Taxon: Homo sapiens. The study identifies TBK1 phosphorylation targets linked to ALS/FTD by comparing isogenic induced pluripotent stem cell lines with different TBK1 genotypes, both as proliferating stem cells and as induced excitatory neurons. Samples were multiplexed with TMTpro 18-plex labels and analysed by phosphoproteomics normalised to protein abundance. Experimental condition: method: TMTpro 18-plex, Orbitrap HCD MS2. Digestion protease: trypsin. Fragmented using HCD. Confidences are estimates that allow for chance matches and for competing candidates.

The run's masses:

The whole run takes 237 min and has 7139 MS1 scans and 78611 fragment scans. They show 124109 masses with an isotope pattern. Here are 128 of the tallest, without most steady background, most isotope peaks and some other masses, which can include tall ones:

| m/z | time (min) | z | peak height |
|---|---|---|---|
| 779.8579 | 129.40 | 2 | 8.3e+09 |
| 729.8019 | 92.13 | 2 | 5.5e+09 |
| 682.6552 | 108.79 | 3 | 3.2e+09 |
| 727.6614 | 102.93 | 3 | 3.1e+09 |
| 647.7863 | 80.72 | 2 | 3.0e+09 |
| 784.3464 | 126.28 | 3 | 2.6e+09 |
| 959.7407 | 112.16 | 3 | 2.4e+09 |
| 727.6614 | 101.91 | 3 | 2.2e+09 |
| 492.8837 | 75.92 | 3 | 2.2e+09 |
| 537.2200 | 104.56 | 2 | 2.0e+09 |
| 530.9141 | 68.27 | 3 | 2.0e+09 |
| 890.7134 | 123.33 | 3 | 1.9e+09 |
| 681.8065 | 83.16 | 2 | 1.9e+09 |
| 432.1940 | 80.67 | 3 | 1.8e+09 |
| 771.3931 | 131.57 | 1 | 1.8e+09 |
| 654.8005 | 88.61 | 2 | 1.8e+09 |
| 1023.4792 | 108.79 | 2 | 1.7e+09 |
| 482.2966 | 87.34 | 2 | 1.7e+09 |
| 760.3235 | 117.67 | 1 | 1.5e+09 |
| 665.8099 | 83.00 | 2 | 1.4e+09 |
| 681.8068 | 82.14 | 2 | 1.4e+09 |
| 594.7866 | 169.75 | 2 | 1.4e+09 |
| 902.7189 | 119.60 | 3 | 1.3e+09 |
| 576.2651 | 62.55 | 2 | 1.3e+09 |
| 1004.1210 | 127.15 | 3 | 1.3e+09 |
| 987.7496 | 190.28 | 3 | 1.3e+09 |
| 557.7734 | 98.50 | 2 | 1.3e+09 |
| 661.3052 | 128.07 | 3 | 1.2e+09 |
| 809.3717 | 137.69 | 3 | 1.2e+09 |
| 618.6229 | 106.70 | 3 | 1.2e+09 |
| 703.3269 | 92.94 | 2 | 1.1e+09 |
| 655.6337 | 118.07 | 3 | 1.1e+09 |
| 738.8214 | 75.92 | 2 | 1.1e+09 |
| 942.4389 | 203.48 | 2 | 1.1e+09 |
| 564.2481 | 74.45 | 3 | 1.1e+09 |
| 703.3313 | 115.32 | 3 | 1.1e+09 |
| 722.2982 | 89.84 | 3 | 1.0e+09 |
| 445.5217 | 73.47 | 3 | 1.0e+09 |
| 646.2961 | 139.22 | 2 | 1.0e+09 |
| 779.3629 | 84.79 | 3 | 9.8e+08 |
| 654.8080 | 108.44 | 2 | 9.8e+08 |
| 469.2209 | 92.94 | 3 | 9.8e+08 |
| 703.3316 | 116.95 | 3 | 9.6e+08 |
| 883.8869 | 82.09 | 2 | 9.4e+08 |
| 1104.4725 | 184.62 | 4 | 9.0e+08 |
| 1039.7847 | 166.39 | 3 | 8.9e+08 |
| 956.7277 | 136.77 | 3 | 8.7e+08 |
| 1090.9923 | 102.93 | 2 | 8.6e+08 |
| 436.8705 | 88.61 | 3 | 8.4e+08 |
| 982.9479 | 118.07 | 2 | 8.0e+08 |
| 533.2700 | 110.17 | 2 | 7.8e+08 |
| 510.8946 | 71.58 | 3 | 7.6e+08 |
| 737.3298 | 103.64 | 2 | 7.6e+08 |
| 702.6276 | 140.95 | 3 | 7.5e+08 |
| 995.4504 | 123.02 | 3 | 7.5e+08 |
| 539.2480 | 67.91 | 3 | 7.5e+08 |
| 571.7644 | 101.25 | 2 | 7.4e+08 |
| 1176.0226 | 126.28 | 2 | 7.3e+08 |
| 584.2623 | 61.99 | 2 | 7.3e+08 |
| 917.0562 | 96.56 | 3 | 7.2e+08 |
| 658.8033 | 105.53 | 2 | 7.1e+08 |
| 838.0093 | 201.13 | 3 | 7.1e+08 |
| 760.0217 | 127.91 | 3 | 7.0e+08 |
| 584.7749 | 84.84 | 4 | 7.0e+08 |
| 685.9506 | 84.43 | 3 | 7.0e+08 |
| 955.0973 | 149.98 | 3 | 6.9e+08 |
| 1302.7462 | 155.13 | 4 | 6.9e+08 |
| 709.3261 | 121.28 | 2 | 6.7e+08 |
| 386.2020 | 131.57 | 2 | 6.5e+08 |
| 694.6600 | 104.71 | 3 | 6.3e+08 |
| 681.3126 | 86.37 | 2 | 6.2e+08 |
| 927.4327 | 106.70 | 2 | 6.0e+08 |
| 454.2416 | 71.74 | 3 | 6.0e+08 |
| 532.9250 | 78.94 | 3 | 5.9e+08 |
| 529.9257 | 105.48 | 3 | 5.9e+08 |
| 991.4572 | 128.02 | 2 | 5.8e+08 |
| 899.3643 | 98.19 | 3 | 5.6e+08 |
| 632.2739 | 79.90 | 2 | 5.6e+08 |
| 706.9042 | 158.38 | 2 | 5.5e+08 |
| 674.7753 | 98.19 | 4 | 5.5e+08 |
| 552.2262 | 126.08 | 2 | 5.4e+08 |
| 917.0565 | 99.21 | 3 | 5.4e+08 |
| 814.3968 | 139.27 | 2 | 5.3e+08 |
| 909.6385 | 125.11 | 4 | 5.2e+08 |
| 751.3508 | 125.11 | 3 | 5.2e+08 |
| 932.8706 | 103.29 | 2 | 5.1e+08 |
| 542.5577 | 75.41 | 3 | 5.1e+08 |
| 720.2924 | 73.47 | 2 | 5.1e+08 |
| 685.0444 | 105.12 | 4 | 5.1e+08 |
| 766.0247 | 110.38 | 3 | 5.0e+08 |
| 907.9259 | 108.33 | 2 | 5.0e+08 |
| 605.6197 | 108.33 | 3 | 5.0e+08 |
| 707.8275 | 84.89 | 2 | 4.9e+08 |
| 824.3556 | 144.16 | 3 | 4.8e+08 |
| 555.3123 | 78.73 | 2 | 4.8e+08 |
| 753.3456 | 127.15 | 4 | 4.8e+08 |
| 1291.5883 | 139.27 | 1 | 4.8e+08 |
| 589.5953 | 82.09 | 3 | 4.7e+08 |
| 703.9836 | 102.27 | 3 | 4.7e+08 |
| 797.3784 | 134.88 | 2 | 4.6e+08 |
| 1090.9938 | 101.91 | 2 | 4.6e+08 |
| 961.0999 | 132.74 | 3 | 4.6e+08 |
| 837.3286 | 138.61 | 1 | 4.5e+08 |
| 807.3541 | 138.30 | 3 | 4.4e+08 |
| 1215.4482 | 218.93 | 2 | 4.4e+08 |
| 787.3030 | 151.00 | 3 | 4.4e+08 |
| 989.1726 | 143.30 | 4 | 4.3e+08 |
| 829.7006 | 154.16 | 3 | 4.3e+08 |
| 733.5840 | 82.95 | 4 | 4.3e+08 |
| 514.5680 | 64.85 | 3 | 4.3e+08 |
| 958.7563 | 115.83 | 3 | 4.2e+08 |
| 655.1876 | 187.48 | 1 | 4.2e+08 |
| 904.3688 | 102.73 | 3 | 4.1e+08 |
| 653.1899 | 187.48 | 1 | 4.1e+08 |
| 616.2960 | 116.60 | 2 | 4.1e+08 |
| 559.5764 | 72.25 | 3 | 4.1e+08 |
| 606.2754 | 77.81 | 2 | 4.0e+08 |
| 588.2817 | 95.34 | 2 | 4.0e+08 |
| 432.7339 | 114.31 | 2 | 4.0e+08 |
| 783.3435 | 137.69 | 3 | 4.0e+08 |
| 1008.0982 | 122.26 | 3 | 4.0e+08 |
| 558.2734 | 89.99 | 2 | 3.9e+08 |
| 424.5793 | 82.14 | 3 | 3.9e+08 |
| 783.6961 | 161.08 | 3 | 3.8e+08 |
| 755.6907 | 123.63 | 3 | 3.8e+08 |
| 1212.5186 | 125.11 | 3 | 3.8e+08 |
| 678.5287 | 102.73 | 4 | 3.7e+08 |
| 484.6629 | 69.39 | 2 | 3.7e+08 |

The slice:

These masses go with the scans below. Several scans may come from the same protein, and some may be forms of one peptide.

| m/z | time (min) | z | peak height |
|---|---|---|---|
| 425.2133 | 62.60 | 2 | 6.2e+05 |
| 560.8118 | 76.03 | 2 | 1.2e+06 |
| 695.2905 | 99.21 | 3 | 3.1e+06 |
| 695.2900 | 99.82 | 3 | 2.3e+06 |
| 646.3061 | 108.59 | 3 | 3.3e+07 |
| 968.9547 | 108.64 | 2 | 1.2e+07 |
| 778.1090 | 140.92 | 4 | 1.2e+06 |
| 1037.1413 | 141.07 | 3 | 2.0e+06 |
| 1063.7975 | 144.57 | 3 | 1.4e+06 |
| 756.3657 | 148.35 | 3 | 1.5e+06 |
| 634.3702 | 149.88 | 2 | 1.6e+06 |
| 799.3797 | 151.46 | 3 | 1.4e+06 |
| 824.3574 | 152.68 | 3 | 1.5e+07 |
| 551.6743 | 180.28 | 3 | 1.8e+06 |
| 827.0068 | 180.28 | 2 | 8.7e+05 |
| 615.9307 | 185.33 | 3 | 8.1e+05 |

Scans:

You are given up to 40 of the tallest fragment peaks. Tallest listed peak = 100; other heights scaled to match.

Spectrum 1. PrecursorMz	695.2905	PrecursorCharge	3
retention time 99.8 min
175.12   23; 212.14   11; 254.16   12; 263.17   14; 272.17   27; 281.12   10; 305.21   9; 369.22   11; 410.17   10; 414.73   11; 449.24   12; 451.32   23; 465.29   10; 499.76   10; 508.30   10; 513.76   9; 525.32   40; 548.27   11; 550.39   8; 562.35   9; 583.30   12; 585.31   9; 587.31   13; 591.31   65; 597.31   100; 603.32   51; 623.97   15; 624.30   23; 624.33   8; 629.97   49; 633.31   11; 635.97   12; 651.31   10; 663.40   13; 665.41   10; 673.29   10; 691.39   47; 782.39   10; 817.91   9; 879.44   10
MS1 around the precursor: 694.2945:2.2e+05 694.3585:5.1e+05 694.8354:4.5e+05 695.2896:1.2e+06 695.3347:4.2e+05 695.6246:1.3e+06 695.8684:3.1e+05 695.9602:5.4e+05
Plausible peptides:
- (tmtpro)-LSGEHS(ph)ESS(ph)T(ph)PRPR	about even
- (tmtpro)-LSGEHS(ph)ES(ph)ST(ph)PRPR	about even
The fragments leave the site open.
From: Pogo transposable element with ZNF domain (POGZ, Q7Z3K3)
Peak annotations under the best match:
175.12   23 y1; 212.14   11 ?; 254.16   12 y2-H2O; 263.17   14 y4++; 272.17   27 y2; 281.12   10 ?; 305.21   9 intact tag; 369.22   11 ?; 410.17   10 ?; 414.73   11 b5++; 449.24   12 b6-H3PO4++; 451.32   23 ?; 465.29   10 ?; 499.76   10 ?; 508.30   10 y4-NH3; 513.76   9 b7-H3PO4++; 525.32   40 y4; 548.27   11 ?; 550.39   8 ?; 562.35   9 b3; 583.30   12 ?; 585.31   9 ?; 587.31   13 ?; 591.31   65 ?; 597.31   100 ?; 603.32   51 ?; 623.97   15 ?; 624.30   23 ?; 624.33   8 ?; 629.97   49 ?; 633.31   11 ?; 635.97   12 ?; 651.31   10 ?; 663.40   13 a4; 665.41   10 ?; 673.29   10 ?; 691.39   47 b4; 782.39   10 ?; 817.91   9 ?; 879.44   10 ?

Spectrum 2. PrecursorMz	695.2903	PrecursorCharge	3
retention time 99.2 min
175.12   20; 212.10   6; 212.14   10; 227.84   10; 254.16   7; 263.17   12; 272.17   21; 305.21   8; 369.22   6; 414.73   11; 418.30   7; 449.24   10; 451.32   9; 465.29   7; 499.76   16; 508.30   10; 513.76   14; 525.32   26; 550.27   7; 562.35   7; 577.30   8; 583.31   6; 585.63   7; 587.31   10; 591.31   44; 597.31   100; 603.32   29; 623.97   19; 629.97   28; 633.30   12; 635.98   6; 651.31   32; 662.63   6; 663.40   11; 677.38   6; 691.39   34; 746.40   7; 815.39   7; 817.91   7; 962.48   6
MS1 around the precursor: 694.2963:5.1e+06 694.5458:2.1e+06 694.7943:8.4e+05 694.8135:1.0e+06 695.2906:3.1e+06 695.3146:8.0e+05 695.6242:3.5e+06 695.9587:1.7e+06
Plausible peptides:
- (tmtpro)-LSGEHS(ph)ES(ph)ST(ph)PRPR	about even
- (tmtpro)-LSGEHS(ph)ESS(ph)T(ph)PRPR	about even
- (tmtpro)-LSGEHS(ph)ES(ph)S(ph)TPRPR	less likely
The fragments leave the site open.
From: Pogo transposable element with ZNF domain (POGZ, Q7Z3K3)
Peak annotations under the best match:
175.12   20 y1; 212.10   6 ?; 212.14   10 ?; 227.84   10 ?; 254.16   7 y2-H2O; 263.17   12 y4++; 272.17   21 y2; 305.21   8 intact tag; 369.22   6 ?; 414.73   11 b5++; 418.30   7 b1; 449.24   10 b6-H3PO4++; 451.32   9 ?; 465.29   7 ?; 499.76   16 ?; 508.30   10 y4-NH3; 513.76   14 b7-H3PO4++; 525.32   26 y4; 550.27   7 ?; 562.35   7 b3; 577.30   8 ?; 583.31   6 ?; 585.63   7 ?; 587.31   10 ?; 591.31   44 ?; 597.31   100 ?; 603.32   29 ?; 623.97   19 ?; 629.97   28 ?; 633.30   12 ?; 635.98   6 ?; 651.31   32 ?; 662.63   6 precursor-H3PO4+++; 663.40   11 a4; 677.38   6 ?; 691.39   34 b4; 746.40   7 ?; 815.39   7 ?; 817.91   7 ?; 962.48   6 ?

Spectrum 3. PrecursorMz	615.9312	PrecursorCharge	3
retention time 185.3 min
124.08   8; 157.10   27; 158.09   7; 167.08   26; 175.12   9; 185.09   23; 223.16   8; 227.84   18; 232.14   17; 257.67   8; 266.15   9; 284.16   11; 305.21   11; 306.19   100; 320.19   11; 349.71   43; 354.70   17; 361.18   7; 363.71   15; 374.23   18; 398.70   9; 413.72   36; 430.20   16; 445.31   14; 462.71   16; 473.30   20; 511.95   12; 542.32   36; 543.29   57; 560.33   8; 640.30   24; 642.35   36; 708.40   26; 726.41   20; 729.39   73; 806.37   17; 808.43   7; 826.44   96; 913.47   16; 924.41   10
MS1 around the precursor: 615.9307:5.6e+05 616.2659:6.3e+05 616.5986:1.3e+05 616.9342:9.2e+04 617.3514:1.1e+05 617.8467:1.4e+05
Plausible peptides:
- (tmtpro)-S(ph)VS(ph)PSPSVLS(ph)EGR	about even
- (tmtpro)-S(ph)VSPS(ph)PSVLS(ph)EGR	less likely
The fragments leave the site open.
From: Calcium-dependent secretion activator 2 (CADPS2, Q86UW7)
Peak annotations under the best match:
124.08   8 ?; 157.10   27 internal PS-CO; 158.09   7 y1-NH3; 167.08   26 internal PS-H2O; 175.12   9 y1; 185.09   23 internal PS; 223.16   8 ?; 227.84   18 ?; 232.14   17 y2; 257.67   8 ?; 266.15   9 internal PSV-H2O; 284.16   11 internal PSV; 305.21   11 intact tag; 306.19   100 ?; 320.19   11 ?; 349.71   43 ?; 354.70   17 ?; 361.18   7 y3; 363.71   15 ?; 374.23   18 ?; 398.70   9 ?; 413.72   36 y8-H3PO4++; 430.20   16 y4-H3PO4; 445.31   14 ?; 462.71   16 y8++; 473.30   20 b2-H3PO4; 511.95   12 ?; 542.32   36 ?; 543.29   57 a2; 560.33   8 ?; 640.30   24 b3-H3PO4; 642.35   36 y6-H3PO4; 708.40   26 ?; 726.41   20 ?; 729.39   73 y7-H3PO4; 806.37   17 ?; 808.43   7 ?; 826.44   96 y8-H3PO4; 913.47   16 y9-H3PO4; 924.41   10 y8

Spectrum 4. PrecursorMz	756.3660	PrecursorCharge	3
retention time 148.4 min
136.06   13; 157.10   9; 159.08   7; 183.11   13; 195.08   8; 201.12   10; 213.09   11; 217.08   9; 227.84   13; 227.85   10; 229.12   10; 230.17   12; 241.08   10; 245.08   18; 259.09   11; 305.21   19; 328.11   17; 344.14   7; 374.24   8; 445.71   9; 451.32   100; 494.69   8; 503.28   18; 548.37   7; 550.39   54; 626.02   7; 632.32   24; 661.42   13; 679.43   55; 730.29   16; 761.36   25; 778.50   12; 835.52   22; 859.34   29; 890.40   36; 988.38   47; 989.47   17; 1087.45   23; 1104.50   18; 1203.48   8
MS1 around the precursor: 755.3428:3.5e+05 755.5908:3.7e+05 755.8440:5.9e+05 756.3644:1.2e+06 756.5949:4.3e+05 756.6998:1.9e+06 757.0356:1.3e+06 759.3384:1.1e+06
Plausible peptides:
- (tmtpro)-S(ph)EEEEVDETGVEVK(tmtpro)	almost certain
From: Nascent polypeptide-associated complex subunit alpha (NACA, Q13765) (or a close relative)
Peak annotations:
136.06   13 ?; 157.10   9 internal GV; 159.08   7 internal TG; 183.11   13 ?; 195.08   8 ?; 201.12   10 internal EV-CO; 213.09   11 ?; 217.08   9 internal DE-CO; 227.84   13 ?; 227.85   10 ?; 229.12   10 internal EV; 230.17   12 ?; 241.08   10 internal EE-H2O; 245.08   18 internal DE; 259.09   11 internal EE; 305.21   19 intact tag; 328.11   17 ?; 344.14   7 internal EVD; 374.24   8 ?; 445.71   9 ?; 451.32   100 y1; 494.69   8 ?; 503.28   18 b2-H3PO4; 548.37   7 ?; 550.39   54 y2; 626.02   7 ?; 632.32   24 b3-H3PO4; 661.42   13 y3-H2O; 679.43   55 y3; 730.29   16 b3; 761.36   25 b4-H3PO4; 778.50   12 y4; 835.52   22 y5; 859.34   29 b4; 890.40   36 b5-H3PO4; 988.38   47 b5; 989.47   17 b6-H3PO4; 1087.45   23 b6; 1104.50   18 b7-H3PO4; 1203.48   8 ?

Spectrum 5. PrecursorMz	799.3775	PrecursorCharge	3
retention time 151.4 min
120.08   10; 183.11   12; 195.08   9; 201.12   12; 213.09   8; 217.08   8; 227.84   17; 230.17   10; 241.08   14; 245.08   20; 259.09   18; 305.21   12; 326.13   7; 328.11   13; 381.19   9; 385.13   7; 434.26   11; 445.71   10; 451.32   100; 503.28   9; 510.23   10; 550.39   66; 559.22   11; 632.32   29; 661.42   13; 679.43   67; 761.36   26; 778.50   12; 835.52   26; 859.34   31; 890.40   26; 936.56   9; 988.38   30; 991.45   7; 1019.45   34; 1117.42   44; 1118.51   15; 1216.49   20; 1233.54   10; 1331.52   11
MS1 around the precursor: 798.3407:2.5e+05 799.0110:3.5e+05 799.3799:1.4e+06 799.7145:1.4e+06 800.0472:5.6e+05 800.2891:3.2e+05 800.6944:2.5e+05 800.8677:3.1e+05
Relative to scan 4, this peptide measures about 129.03 Da heavier. Shared peaks include that scan's y1, y2, y3, y4 and y5. Shifted by that mass: scan 4's b3 to 859.34 (b4 here), b4 to 988.38 (b5 here), b5 to 1117.42 (b6 here), b6 to 1216.49 (b7 here).
Plausible peptides:
- (tmtpro)-ES(ph)EEEEVDETGVEVK(tmtpro)	almost certain
From: Nascent polypeptide-associated complex subunit alpha (NACA, Q13765) (or a close relative)
Peak annotations:
120.08   10 ?; 183.11   12 ?; 195.08   9 ?; 201.12   12 ?; 213.09   8 ?; 217.08   8 internal DE-CO; 227.84   17 ?; 230.17   10 ?; 241.08   14 internal EE-H2O; 245.08   20 internal DE; 259.09   18 internal EE; 305.21   12 intact tag; 326.13   7 ?; 328.11   13 ?; 381.19   9 ?; 385.13   7 ?; 434.26   11 b1; 445.71   10 ?; 451.32   100 y1; 503.28   9 b2-H3PO4; 510.23   10 ?; 550.39   66 y2; 559.22   11 ?; 632.32   29 b3-H3PO4; 661.42   13 y3-H2O; 679.43   67 y3; 761.36   26 b4-H3PO4; 778.50   12 y4; 835.52   26 y5; 859.34   31 b4; 890.40   26 b5-H3PO4; 936.56   9 y6; 988.38   30 b5; 991.45   7 ?; 1019.45   34 b6-H3PO4; 1117.42   44 b6; 1118.51   15 b7-H3PO4; 1216.49   20 b7; 1233.54   10 b8-H3PO4; 1331.52   11 b8

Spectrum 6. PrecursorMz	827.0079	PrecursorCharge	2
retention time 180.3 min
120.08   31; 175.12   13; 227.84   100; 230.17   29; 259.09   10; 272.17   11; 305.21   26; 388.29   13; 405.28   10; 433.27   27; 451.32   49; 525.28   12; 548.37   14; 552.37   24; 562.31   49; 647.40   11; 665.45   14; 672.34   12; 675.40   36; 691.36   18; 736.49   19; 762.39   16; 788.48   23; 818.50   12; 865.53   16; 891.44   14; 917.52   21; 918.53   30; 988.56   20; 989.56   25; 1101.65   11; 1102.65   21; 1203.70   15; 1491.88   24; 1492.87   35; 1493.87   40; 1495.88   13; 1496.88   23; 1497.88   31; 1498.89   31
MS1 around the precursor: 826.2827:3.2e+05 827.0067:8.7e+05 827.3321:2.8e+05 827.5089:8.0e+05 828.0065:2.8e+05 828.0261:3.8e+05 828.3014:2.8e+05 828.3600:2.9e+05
Plausible peptides:
- (tmtpro)-QELLEALTK(tmtpro)	almost certain
From: X-ray repair cross-complementing protein 6 (XRCC6, P12956)
Peak annotations:
120.08   31 ?; 175.12   13 ?; 227.84   100 ?; 230.17   29 ?; 259.09   10 ?; 272.17   11 ?; 305.21   26 intact tag; 388.29   13 ?; 405.28   10 a1; 433.27   27 b1; 451.32   49 y1; 525.28   12 ?; 548.37   14 ?; 552.37   24 y2; 562.31   49 b2; 647.40   11 a3; 665.45   14 y3; 672.34   12 ?; 675.40   36 b3; 691.36   18 ?; 736.49   19 y4; 762.39   16 ?; 788.48   23 b4; 818.50   12 ?; 865.53   16 y5; 891.44   14 ?; 917.52   21 b5; 918.53   30 ?; 988.56   20 b6; 989.56   25 ?; 1101.65   11 b7; 1102.65   21 ?; 1203.70   15 ?; 1491.88   24 ?; 1492.87   35 ?; 1493.87   40 ?; 1495.88   13 ?; 1496.88   23 ?; 1497.88   31 ?; 1498.89   31 ?

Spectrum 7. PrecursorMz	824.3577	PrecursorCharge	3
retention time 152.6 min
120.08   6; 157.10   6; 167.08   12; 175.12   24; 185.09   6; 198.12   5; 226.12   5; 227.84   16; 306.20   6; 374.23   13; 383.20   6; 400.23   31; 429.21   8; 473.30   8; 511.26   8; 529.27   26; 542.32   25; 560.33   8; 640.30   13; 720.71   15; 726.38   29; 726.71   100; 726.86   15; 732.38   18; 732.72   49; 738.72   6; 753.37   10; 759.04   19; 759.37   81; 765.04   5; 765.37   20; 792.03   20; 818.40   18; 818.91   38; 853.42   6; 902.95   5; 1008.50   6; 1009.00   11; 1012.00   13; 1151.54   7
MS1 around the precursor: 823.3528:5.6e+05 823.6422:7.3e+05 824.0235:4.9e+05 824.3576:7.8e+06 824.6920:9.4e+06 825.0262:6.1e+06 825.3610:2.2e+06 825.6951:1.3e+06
Plausible peptides:
- (tmtpro)-S(ph)VS(ph)PSPS(ph)VLSEGRDEPQR	less likely
- (tmtpro)-S(ph)VS(ph)PSPSVLS(ph)EGRDEPQR	less likely
- (tmtpro)-S(ph)VS(ph)PS(ph)PSVLSEGRDEPQR	less likely
- (tmtpro)-S(ph)VSPS(ph)PS(ph)VLSEGRDEPQR	less likely
The fragments leave the site open.
From: Calcium-dependent secretion activator 2 (CADPS2, Q86UW7), if the peptide is right
Peak annotations under the best match:
120.08   6 ?; 157.10   6 ?; 167.08   12 ?; 175.12   24 y1; 185.09   6 ?; 198.12   5 ?; 226.12   5 ?; 227.84   16 ?; 306.20   6 ?; 374.23   13 ?; 383.20   6 y3-NH3; 400.23   31 y3; 429.21   8 y7++; 473.30   8 b2-H3PO4; 511.26   8 y4-H2O; 529.27   26 y4; 542.32   25 ?; 560.33   8 ?; 640.30   13 b3-H3PO4; 720.71   15 ?; 726.38   29 y13-H3PO4++; 726.71   100 ?; 726.86   15 ?; 732.38   18 ?; 732.72   49 ?; 738.72   6 ?; 753.37   10 ?; 759.04   19 ?; 759.37   81 ?; 765.04   5 ?; 765.37   20 ?; 792.03   20 ?; 818.40   18 y15-H3PO4++; 818.91   38 ?; 853.42   6 ?; 902.95   5 ?; 1008.50   6 ?; 1009.00   11 ?; 1012.00   13 ?; 1151.54   7 ?

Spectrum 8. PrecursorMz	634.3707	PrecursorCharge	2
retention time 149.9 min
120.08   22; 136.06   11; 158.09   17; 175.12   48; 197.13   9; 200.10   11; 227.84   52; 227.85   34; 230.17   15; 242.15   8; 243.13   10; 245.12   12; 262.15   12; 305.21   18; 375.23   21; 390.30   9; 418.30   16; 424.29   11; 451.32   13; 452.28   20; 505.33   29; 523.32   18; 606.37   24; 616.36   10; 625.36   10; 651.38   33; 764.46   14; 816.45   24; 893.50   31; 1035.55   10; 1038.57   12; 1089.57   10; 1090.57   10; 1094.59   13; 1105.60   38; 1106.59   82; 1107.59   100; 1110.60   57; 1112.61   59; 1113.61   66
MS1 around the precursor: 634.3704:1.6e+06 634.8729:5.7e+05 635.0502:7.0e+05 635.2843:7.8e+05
Plausible peptides:
- (tmtpro)-FAQLELSR	almost certain
From: Protein arginine N-methyltransferase 6 (PRMT6, Q96LA8)
Peak annotations:
120.08   22 imm. F; 136.06   11 ?; 158.09   17 y1-NH3; 175.12   48 y1; 197.13   9 ?; 200.10   11 ?; 227.84   52 ?; 227.85   34 ?; 230.17   15 ?; 242.15   8 ?; 243.13   10 ?; 245.12   12 y2-NH3; 262.15   12 y2; 305.21   18 intact tag; 375.23   21 y3; 390.30   9 ?; 418.30   16 ?; 424.29   11 a1; 451.32   13 ?; 452.28   20 b1; 505.33   29 ?; 523.32   18 b2; 606.37   24 ?; 616.36   10 ?; 625.36   10 precursor-H2O++; 651.38   33 b3; 764.46   14 b4; 816.45   24 y7; 893.50   31 b5; 1035.55   10 ?; 1038.57   12 ?; 1089.57   10 ?; 1090.57   10 ?; 1094.59   13 ?; 1105.60   38 ?; 1106.59   82 ?; 1107.59   100 ?; 1110.60   57 ?; 1112.61   59 ?; 1113.61   66 ?

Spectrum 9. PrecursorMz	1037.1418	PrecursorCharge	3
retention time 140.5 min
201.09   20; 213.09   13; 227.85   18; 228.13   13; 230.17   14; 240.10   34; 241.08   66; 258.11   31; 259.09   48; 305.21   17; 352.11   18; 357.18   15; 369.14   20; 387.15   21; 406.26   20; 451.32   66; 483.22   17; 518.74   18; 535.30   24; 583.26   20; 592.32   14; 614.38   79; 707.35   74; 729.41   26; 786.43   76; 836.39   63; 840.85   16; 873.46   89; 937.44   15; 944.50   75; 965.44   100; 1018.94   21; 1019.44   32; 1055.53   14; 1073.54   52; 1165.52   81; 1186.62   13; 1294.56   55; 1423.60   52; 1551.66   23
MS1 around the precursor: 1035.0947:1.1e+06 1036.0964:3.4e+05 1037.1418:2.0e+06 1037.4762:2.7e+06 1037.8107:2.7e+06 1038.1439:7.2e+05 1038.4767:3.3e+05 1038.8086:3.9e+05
Plausible peptides:
- (tmtpro)-TEGDEEAEEEQEENLEASGDYK(tmtpro)	almost certain
From: X-ray repair cross-complementing protein 6 (XRCC6, P12956)
Peak annotations:
201.09   20 internal EA; 213.09   13 ?; 227.85   18 ?; 228.13   13 internal NL; 230.17   14 ?; 240.10   34 internal EQ-H2O; 241.08   66 internal EE-H2O; 258.11   31 internal EQ; 259.09   48 internal EE; 305.21   17 intact tag; 352.11   18 ?; 357.18   15 internal ENL; 369.14   20 internal EEQ-H2O; 387.15   21 internal EEQ; 406.26   20 b1; 451.32   66 y1; 483.22   17 ?; 518.74   18 ?; 535.30   24 b2; 583.26   20 ?; 592.32   14 b3; 614.38   79 y2; 707.35   74 b4; 729.41   26 y3; 786.43   76 y4; 836.39   63 b5; 840.85   16 ?; 873.46   89 y5; 937.44   15 a6; 944.50   75 y6; 965.44   100 b6; 1018.94   21 ?; 1019.44   32 ?; 1055.53   14 y7-H2O; 1073.54   52 y7; 1165.52   81 b8; 1186.62   13 y8; 1294.56   55 b9; 1423.60   52 b10; 1551.66   23 b11

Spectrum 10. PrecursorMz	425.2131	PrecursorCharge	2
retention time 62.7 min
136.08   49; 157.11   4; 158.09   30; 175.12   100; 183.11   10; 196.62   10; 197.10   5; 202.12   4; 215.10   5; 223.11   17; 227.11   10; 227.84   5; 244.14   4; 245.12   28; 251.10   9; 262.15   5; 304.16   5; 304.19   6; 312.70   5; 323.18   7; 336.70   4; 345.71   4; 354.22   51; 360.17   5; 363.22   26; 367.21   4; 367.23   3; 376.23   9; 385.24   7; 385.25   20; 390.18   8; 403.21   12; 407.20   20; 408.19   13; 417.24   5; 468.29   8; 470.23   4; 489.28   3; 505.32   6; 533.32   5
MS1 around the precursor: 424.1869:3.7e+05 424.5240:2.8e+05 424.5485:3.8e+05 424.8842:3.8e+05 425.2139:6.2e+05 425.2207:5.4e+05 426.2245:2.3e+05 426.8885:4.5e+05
Plausible peptides: no confident match

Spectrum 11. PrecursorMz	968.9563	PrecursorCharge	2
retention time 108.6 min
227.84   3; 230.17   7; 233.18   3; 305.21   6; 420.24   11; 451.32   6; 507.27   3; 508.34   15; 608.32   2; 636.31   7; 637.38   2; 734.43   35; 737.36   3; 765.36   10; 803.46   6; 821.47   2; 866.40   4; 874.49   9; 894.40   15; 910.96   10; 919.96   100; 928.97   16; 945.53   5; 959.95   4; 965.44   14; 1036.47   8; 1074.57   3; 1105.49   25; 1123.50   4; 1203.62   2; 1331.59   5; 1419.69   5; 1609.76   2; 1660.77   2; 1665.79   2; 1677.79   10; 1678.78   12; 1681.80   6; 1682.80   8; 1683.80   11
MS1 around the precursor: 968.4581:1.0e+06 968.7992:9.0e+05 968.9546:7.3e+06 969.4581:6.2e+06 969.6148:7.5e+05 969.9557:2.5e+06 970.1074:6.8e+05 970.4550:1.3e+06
Plausible peptides:
- (tmtpro)-DSEEEAAS(ph)PEGK(tmtpro)	almost certain
From: Fanconi anemia group E protein (FANCE, Q9HB96)
Peak annotations:
227.84   3 ?; 230.17   7 ?; 233.18   3 ?; 305.21   6 intact tag; 420.24   11 b1; 451.32   6 y1; 507.27   3 b2; 508.34   15 y2; 608.32   2 a3; 636.31   7 b3; 637.38   2 y3; 734.43   35 y4; 737.36   3 a4; 765.36   10 b4; 803.46   6 y5-H3PO4; 821.47   2 ?; 866.40   4 a5; 874.49   9 y6-H3PO4; 894.40   15 b5; 910.96   10 ?; 919.96   100 precursor-H3PO4++; 928.97   16 ?; 945.53   5 y7-H3PO4; 959.95   4 precursor-H2O++; 965.44   14 b6; 1036.47   8 b7; 1074.57   3 y8-H3PO4; 1105.49   25 b8-H3PO4; 1123.50   4 ?; 1203.62   2 y9-H3PO4; 1331.59   5 b10-H3PO4; 1419.69   5 y11-H3PO4; 1609.76   2 ?; 1660.77   2 ?; 1665.79   2 ?; 1677.79   10 ?; 1678.78   12 ?; 1681.80   6 ?; 1682.80   8 ?; 1683.80   11 ?

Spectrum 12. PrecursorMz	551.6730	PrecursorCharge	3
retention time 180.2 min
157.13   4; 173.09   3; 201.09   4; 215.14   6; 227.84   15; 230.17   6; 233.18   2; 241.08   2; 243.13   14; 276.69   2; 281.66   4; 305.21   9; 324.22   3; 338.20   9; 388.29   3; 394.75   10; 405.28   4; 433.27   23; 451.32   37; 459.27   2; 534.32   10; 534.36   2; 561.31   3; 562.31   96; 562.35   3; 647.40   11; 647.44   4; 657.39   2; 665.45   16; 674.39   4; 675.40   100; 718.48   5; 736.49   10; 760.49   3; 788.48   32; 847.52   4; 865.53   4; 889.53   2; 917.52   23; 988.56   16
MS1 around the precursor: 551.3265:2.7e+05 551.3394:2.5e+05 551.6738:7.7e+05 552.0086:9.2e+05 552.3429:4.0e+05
The same neutral mass as scan 6, in a different charge state and at about the same time. Shared peaks include scan 6's b3, b4, b5, b6, y1, y3, y4 and y5.
Plausible peptides:
- (tmtpro)-QELLEALTK(tmtpro)	almost certain
From: X-ray repair cross-complementing protein 6 (XRCC6, P12956)
Peak annotations:
157.13   4 ?; 173.09   3 internal EA-CO; 201.09   4 internal EA; 215.14   6 internal LT; 227.84   15 ?; 230.17   6 ?; 233.18   2 ?; 241.08   2 ?; 243.13   14 internal EL; 276.69   2 y2++; 281.66   4 ?; 305.21   9 intact tag; 324.22   3 y3-H2O++; 338.20   9 ?; 388.29   3 ?; 394.75   10 ?; 405.28   4 a1; 433.27   23 b1; 451.32   37 y1; 459.27   2 ?; 534.32   10 a2; 534.36   2 y2-H2O; 561.31   3 ?; 562.31   96 b2; 562.35   3 ?; 647.40   11 a3; 647.44   4 y3-H2O; 657.39   2 b3-H2O; 665.45   16 y3; 674.39   4 ?; 675.40   100 b3; 718.48   5 y4-H2O; 736.49   10 y4; 760.49   3 a4; 788.48   32 b4; 847.52   4 y5-H2O; 865.53   4 y5; 889.53   2 a5; 917.52   23 b5; 988.56   16 b6

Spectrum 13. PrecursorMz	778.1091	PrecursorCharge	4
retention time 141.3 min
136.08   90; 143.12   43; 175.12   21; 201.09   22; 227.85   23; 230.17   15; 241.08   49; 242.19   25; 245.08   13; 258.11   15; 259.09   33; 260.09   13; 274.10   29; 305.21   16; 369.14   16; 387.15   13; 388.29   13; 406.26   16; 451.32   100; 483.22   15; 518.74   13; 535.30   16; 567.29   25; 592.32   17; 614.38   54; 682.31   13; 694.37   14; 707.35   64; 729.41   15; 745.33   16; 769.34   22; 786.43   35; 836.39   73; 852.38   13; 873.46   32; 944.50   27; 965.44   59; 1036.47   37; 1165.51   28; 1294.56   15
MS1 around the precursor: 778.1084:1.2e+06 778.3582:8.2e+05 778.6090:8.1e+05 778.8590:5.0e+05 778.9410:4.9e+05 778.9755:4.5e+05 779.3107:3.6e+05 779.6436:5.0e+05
Same neutral mass as scan 9, in a different charge state. Shared peaks include that scan's b8, b9, y1, y2, y3, y4, y5 and y6.
Plausible peptides:
- (tmtpro)-TEGDEEAEEEQEENLEASGDYK(tmtpro)	almost certain
From: X-ray repair cross-complementing protein 6 (XRCC6, P12956)
Peak annotations:
136.08   90 imm. Y; 143.12   43 ?; 175.12   21 ?; 201.09   22 internal EA; 227.85   23 ?; 230.17   15 ?; 241.08   49 internal EE-H2O; 242.19   25 ?; 245.08   13 internal DE; 258.11   15 internal EQ; 259.09   33 internal EE; 260.09   13 internal SGD; 274.10   29 ?; 305.21   16 intact tag; 369.14   16 internal EEQ-H2O; 387.15   13 internal EEQ; 388.29   13 ?; 406.26   16 b1; 451.32   100 y1; 483.22   15 ?; 518.74   13 ?; 535.30   16 b2; 567.29   25 ?; 592.32   17 b3; 614.38   54 y2; 682.31   13 ?; 694.37   14 ?; 707.35   64 b4; 729.41   15 y3; 745.33   16 ?; 769.34   22 ?; 786.43   35 y4; 836.39   73 b5; 852.38   13 ?; 873.46   32 y5; 944.50   27 y6; 965.44   59 b6; 1036.47   37 b7; 1165.51   28 b8; 1294.56   15 b9

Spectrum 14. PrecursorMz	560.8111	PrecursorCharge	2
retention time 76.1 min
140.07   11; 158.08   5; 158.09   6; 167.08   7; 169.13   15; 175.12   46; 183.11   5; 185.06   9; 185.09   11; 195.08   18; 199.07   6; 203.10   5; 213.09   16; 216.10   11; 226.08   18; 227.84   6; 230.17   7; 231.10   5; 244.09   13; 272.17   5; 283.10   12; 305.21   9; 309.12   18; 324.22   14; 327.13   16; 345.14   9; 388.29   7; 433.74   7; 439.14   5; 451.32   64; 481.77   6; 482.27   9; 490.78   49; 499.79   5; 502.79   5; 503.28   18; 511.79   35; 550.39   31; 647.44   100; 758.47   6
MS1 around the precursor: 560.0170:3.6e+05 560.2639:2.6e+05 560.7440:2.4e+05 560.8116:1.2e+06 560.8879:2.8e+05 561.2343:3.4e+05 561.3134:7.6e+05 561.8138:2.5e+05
Plausible peptides:
- ETNEPVK(tmtpro)	almost certain
From: X-ray repair cross-complementing protein 6 (XRCC6, P12956)
Peak annotations:
140.07   11 ?; 158.08   5 ?; 158.09   6 ?; 167.08   7 ?; 169.13   15 ?; 175.12   46 ?; 183.11   5 ?; 185.06   9 ?; 185.09   11 ?; 195.08   18 ?; 199.07   6 ?; 203.10   5 a2; 213.09   16 b2-H2O; 216.10   11 ?; 226.08   18 ?; 227.84   6 ?; 230.17   7 ?; 231.10   5 b2; 244.09   13 ?; 272.17   5 ?; 283.10   12 ?; 305.21   9 intact tag; 309.12   18 ?; 324.22   14 ?; 327.13   16 b3-H2O; 345.14   9 b3; 388.29   7 ?; 433.74   7 ?; 439.14   5 ?; 451.32   64 y1; 481.77   6 ?; 482.27   9 ?; 490.78   49 ?; 499.79   5 ?; 502.79   5 ?; 503.28   18 ?; 511.79   35 ?; 550.39   31 y2; 647.44   100 y3; 758.47   6 y4-H2O

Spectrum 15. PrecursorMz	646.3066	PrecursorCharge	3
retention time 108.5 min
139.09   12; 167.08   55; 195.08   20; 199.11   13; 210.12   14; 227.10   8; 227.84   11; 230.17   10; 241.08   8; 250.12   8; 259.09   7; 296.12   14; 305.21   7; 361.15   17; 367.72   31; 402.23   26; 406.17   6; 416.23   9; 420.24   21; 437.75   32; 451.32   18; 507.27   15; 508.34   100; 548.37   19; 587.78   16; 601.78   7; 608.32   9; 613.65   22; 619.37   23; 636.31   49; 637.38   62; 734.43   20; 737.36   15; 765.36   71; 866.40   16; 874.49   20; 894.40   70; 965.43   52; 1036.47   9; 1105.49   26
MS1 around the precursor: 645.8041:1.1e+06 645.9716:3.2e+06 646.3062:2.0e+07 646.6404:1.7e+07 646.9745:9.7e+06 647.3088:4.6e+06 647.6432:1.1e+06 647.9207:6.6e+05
Same neutral mass as scan 11, in a different charge state and at about the same time. The peaks in common include that scan's b4, b5, b6, b7, y1, y2, y3 and y4.
Plausible peptides:
- (tmtpro)-DSEEEAAS(ph)PEGK(tmtpro)	almost certain
From: Fanconi anemia group E protein (FANCE, Q9HB96)
Peak annotations:
139.09   12 ?; 167.08   55 ?; 195.08   20 ?; 199.11   13 internal PE-CO; 210.12   14 ?; 227.10   8 internal PE; 227.84   11 ?; 230.17   10 ?; 241.08   8 internal EE-H2O; 250.12   8 ?; 259.09   7 internal EE; 296.12   14 ?; 305.21   7 intact tag; 361.15   17 ?; 367.72   31 y4++; 402.23   26 y5-H3PO4++; 406.17   6 ?; 416.23   9 ?; 420.24   21 b1; 437.75   32 y6-H3PO4++; 451.32   18 y1; 507.27   15 b2; 508.34   100 y2; 548.37   19 ?; 587.78   16 ?; 601.78   7 ?; 608.32   9 a3; 613.65   22 precursor-H3PO4+++; 619.37   23 y3-H2O; 636.31   49 b3; 637.38   62 y3; 734.43   20 y4; 737.36   15 a4; 765.36   71 b4; 866.40   16 a5; 874.49   20 y6-H3PO4; 894.40   70 b5; 965.43   52 b6; 1036.47   9 b7; 1105.49   26 b8-H3PO4

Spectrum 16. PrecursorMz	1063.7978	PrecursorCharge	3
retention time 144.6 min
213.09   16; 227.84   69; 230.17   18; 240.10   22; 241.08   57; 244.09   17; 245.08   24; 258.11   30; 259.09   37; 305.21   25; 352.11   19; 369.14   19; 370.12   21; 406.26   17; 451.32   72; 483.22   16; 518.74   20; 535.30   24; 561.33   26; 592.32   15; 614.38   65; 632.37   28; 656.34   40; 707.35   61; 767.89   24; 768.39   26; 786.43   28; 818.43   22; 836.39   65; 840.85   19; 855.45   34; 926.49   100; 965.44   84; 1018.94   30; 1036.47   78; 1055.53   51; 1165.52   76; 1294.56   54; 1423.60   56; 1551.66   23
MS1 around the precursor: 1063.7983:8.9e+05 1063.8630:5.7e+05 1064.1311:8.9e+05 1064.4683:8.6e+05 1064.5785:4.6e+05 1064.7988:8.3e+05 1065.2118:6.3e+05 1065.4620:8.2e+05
Relative to scan 13, the neutral mass is about 79.96 Da heavier. Recurring here: that scan's b5, b6, b7, b8, b9, y1, y2 and y4.
Plausible peptides:
- (tmtpro)-TEGDEEAEEEQEENLEAS(ph)GDYK(tmtpro)	almost certain
From: X-ray repair cross-complementing protein 6 (XRCC6, P12956)
Peak annotations:
213.09   16 ?; 227.84   69 ?; 230.17   18 ?; 240.10   22 internal EQ-H2O; 241.08   57 internal EE-H2O; 244.09   17 internal EN; 245.08   24 internal DE; 258.11   30 internal EQ; 259.09   37 internal EE; 305.21   25 intact tag; 352.11   19 ?; 369.14   19 ?; 370.12   21 ?; 406.26   17 b1; 451.32   72 y1; 483.22   16 ?; 518.74   20 ?; 535.30   24 b2; 561.33   26 ?; 592.32   15 b3; 614.38   65 y2; 632.37   28 ?; 656.34   40 ?; 707.35   61 b4; 767.89   24 ?; 768.39   26 ?; 786.43   28 y4; 818.43   22 ?; 836.39   65 b5; 840.85   19 ?; 855.45   34 y5-H3PO4; 926.49   100 y6-H3PO4; 965.44   84 b6; 1018.94   30 ?; 1036.47   78 b7; 1055.53   51 y7-H3PO4; 1165.52   76 b8; 1294.56   54 b9; 1423.60   56 b10; 1551.66   23 b11

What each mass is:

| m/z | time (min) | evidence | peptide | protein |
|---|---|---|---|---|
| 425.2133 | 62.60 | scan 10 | unassigned | - |
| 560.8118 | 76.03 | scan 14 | ETNEPVK(tmtpro) | XRCC6 |
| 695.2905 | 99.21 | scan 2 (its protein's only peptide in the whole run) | (tmtpro)-LSGEHS(ph)ES(ph)ST(ph)PRPR (site uncertain) | POGZ (rests on one peptide) |
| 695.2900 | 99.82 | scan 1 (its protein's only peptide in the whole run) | (tmtpro)-LSGEHS(ph)ESS(ph)T(ph)PRPR (site uncertain) | POGZ (rests on one peptide) |
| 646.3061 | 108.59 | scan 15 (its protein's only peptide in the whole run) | (tmtpro)-DSEEEAAS(ph)PEGK(tmtpro) | FANCE (rests on one peptide) |
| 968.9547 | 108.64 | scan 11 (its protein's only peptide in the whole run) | (tmtpro)-DSEEEAAS(ph)PEGK(tmtpro) | FANCE (rests on one peptide) |
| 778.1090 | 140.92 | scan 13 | (tmtpro)-TEGDEEAEEEQEENLEASGDYK(tmtpro) | XRCC6 |
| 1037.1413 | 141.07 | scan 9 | (tmtpro)-TEGDEEAEEEQEENLEASGDYK(tmtpro) | XRCC6 |
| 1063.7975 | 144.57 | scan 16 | (tmtpro)-TEGDEEAEEEQEENLEAS(ph)GDYK(tmtpro) | XRCC6 |
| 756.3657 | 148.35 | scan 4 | (tmtpro)-S(ph)EEEEVDETGVEVK(tmtpro) | NACA (or a close relative) |
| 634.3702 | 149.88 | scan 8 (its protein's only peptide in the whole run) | (tmtpro)-FAQLELSR | PRMT6 (rests on one peptide) |
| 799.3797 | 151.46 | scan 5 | (tmtpro)-ES(ph)EEEEVDETGVEVK(tmtpro) | NACA (or a close relative) |
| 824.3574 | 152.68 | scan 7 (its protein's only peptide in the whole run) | (tmtpro)-S(ph)VS(ph)PSPS(ph)VLSEGRDEPQR (only a guess) | CADPS2, if the peptide is right (rests on one peptide) |
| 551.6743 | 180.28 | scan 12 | (tmtpro)-QELLEALTK(tmtpro) | XRCC6 |
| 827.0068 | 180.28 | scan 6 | (tmtpro)-QELLEALTK(tmtpro) | XRCC6 |
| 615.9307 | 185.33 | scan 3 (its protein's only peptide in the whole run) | (tmtpro)-S(ph)VS(ph)PSPSVLS(ph)EGR (site uncertain) | CADPS2 (rests on one peptide) |

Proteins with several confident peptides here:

- Scans 4 and 5: 2 peptides of Nascent polypeptide-associated complex subunit alpha (NACA, Q13765). These scans cover residues 165-179 of its 215 residues. Each could also come from a close relative.
- Scans 6, 9, 12, 13, 14 and 16: 3 peptides of X-ray repair cross-complementing protein 6 (XRCC6, P12956). These scans cover residues 10-31, 291-297 and 597-605 of its 609 residues.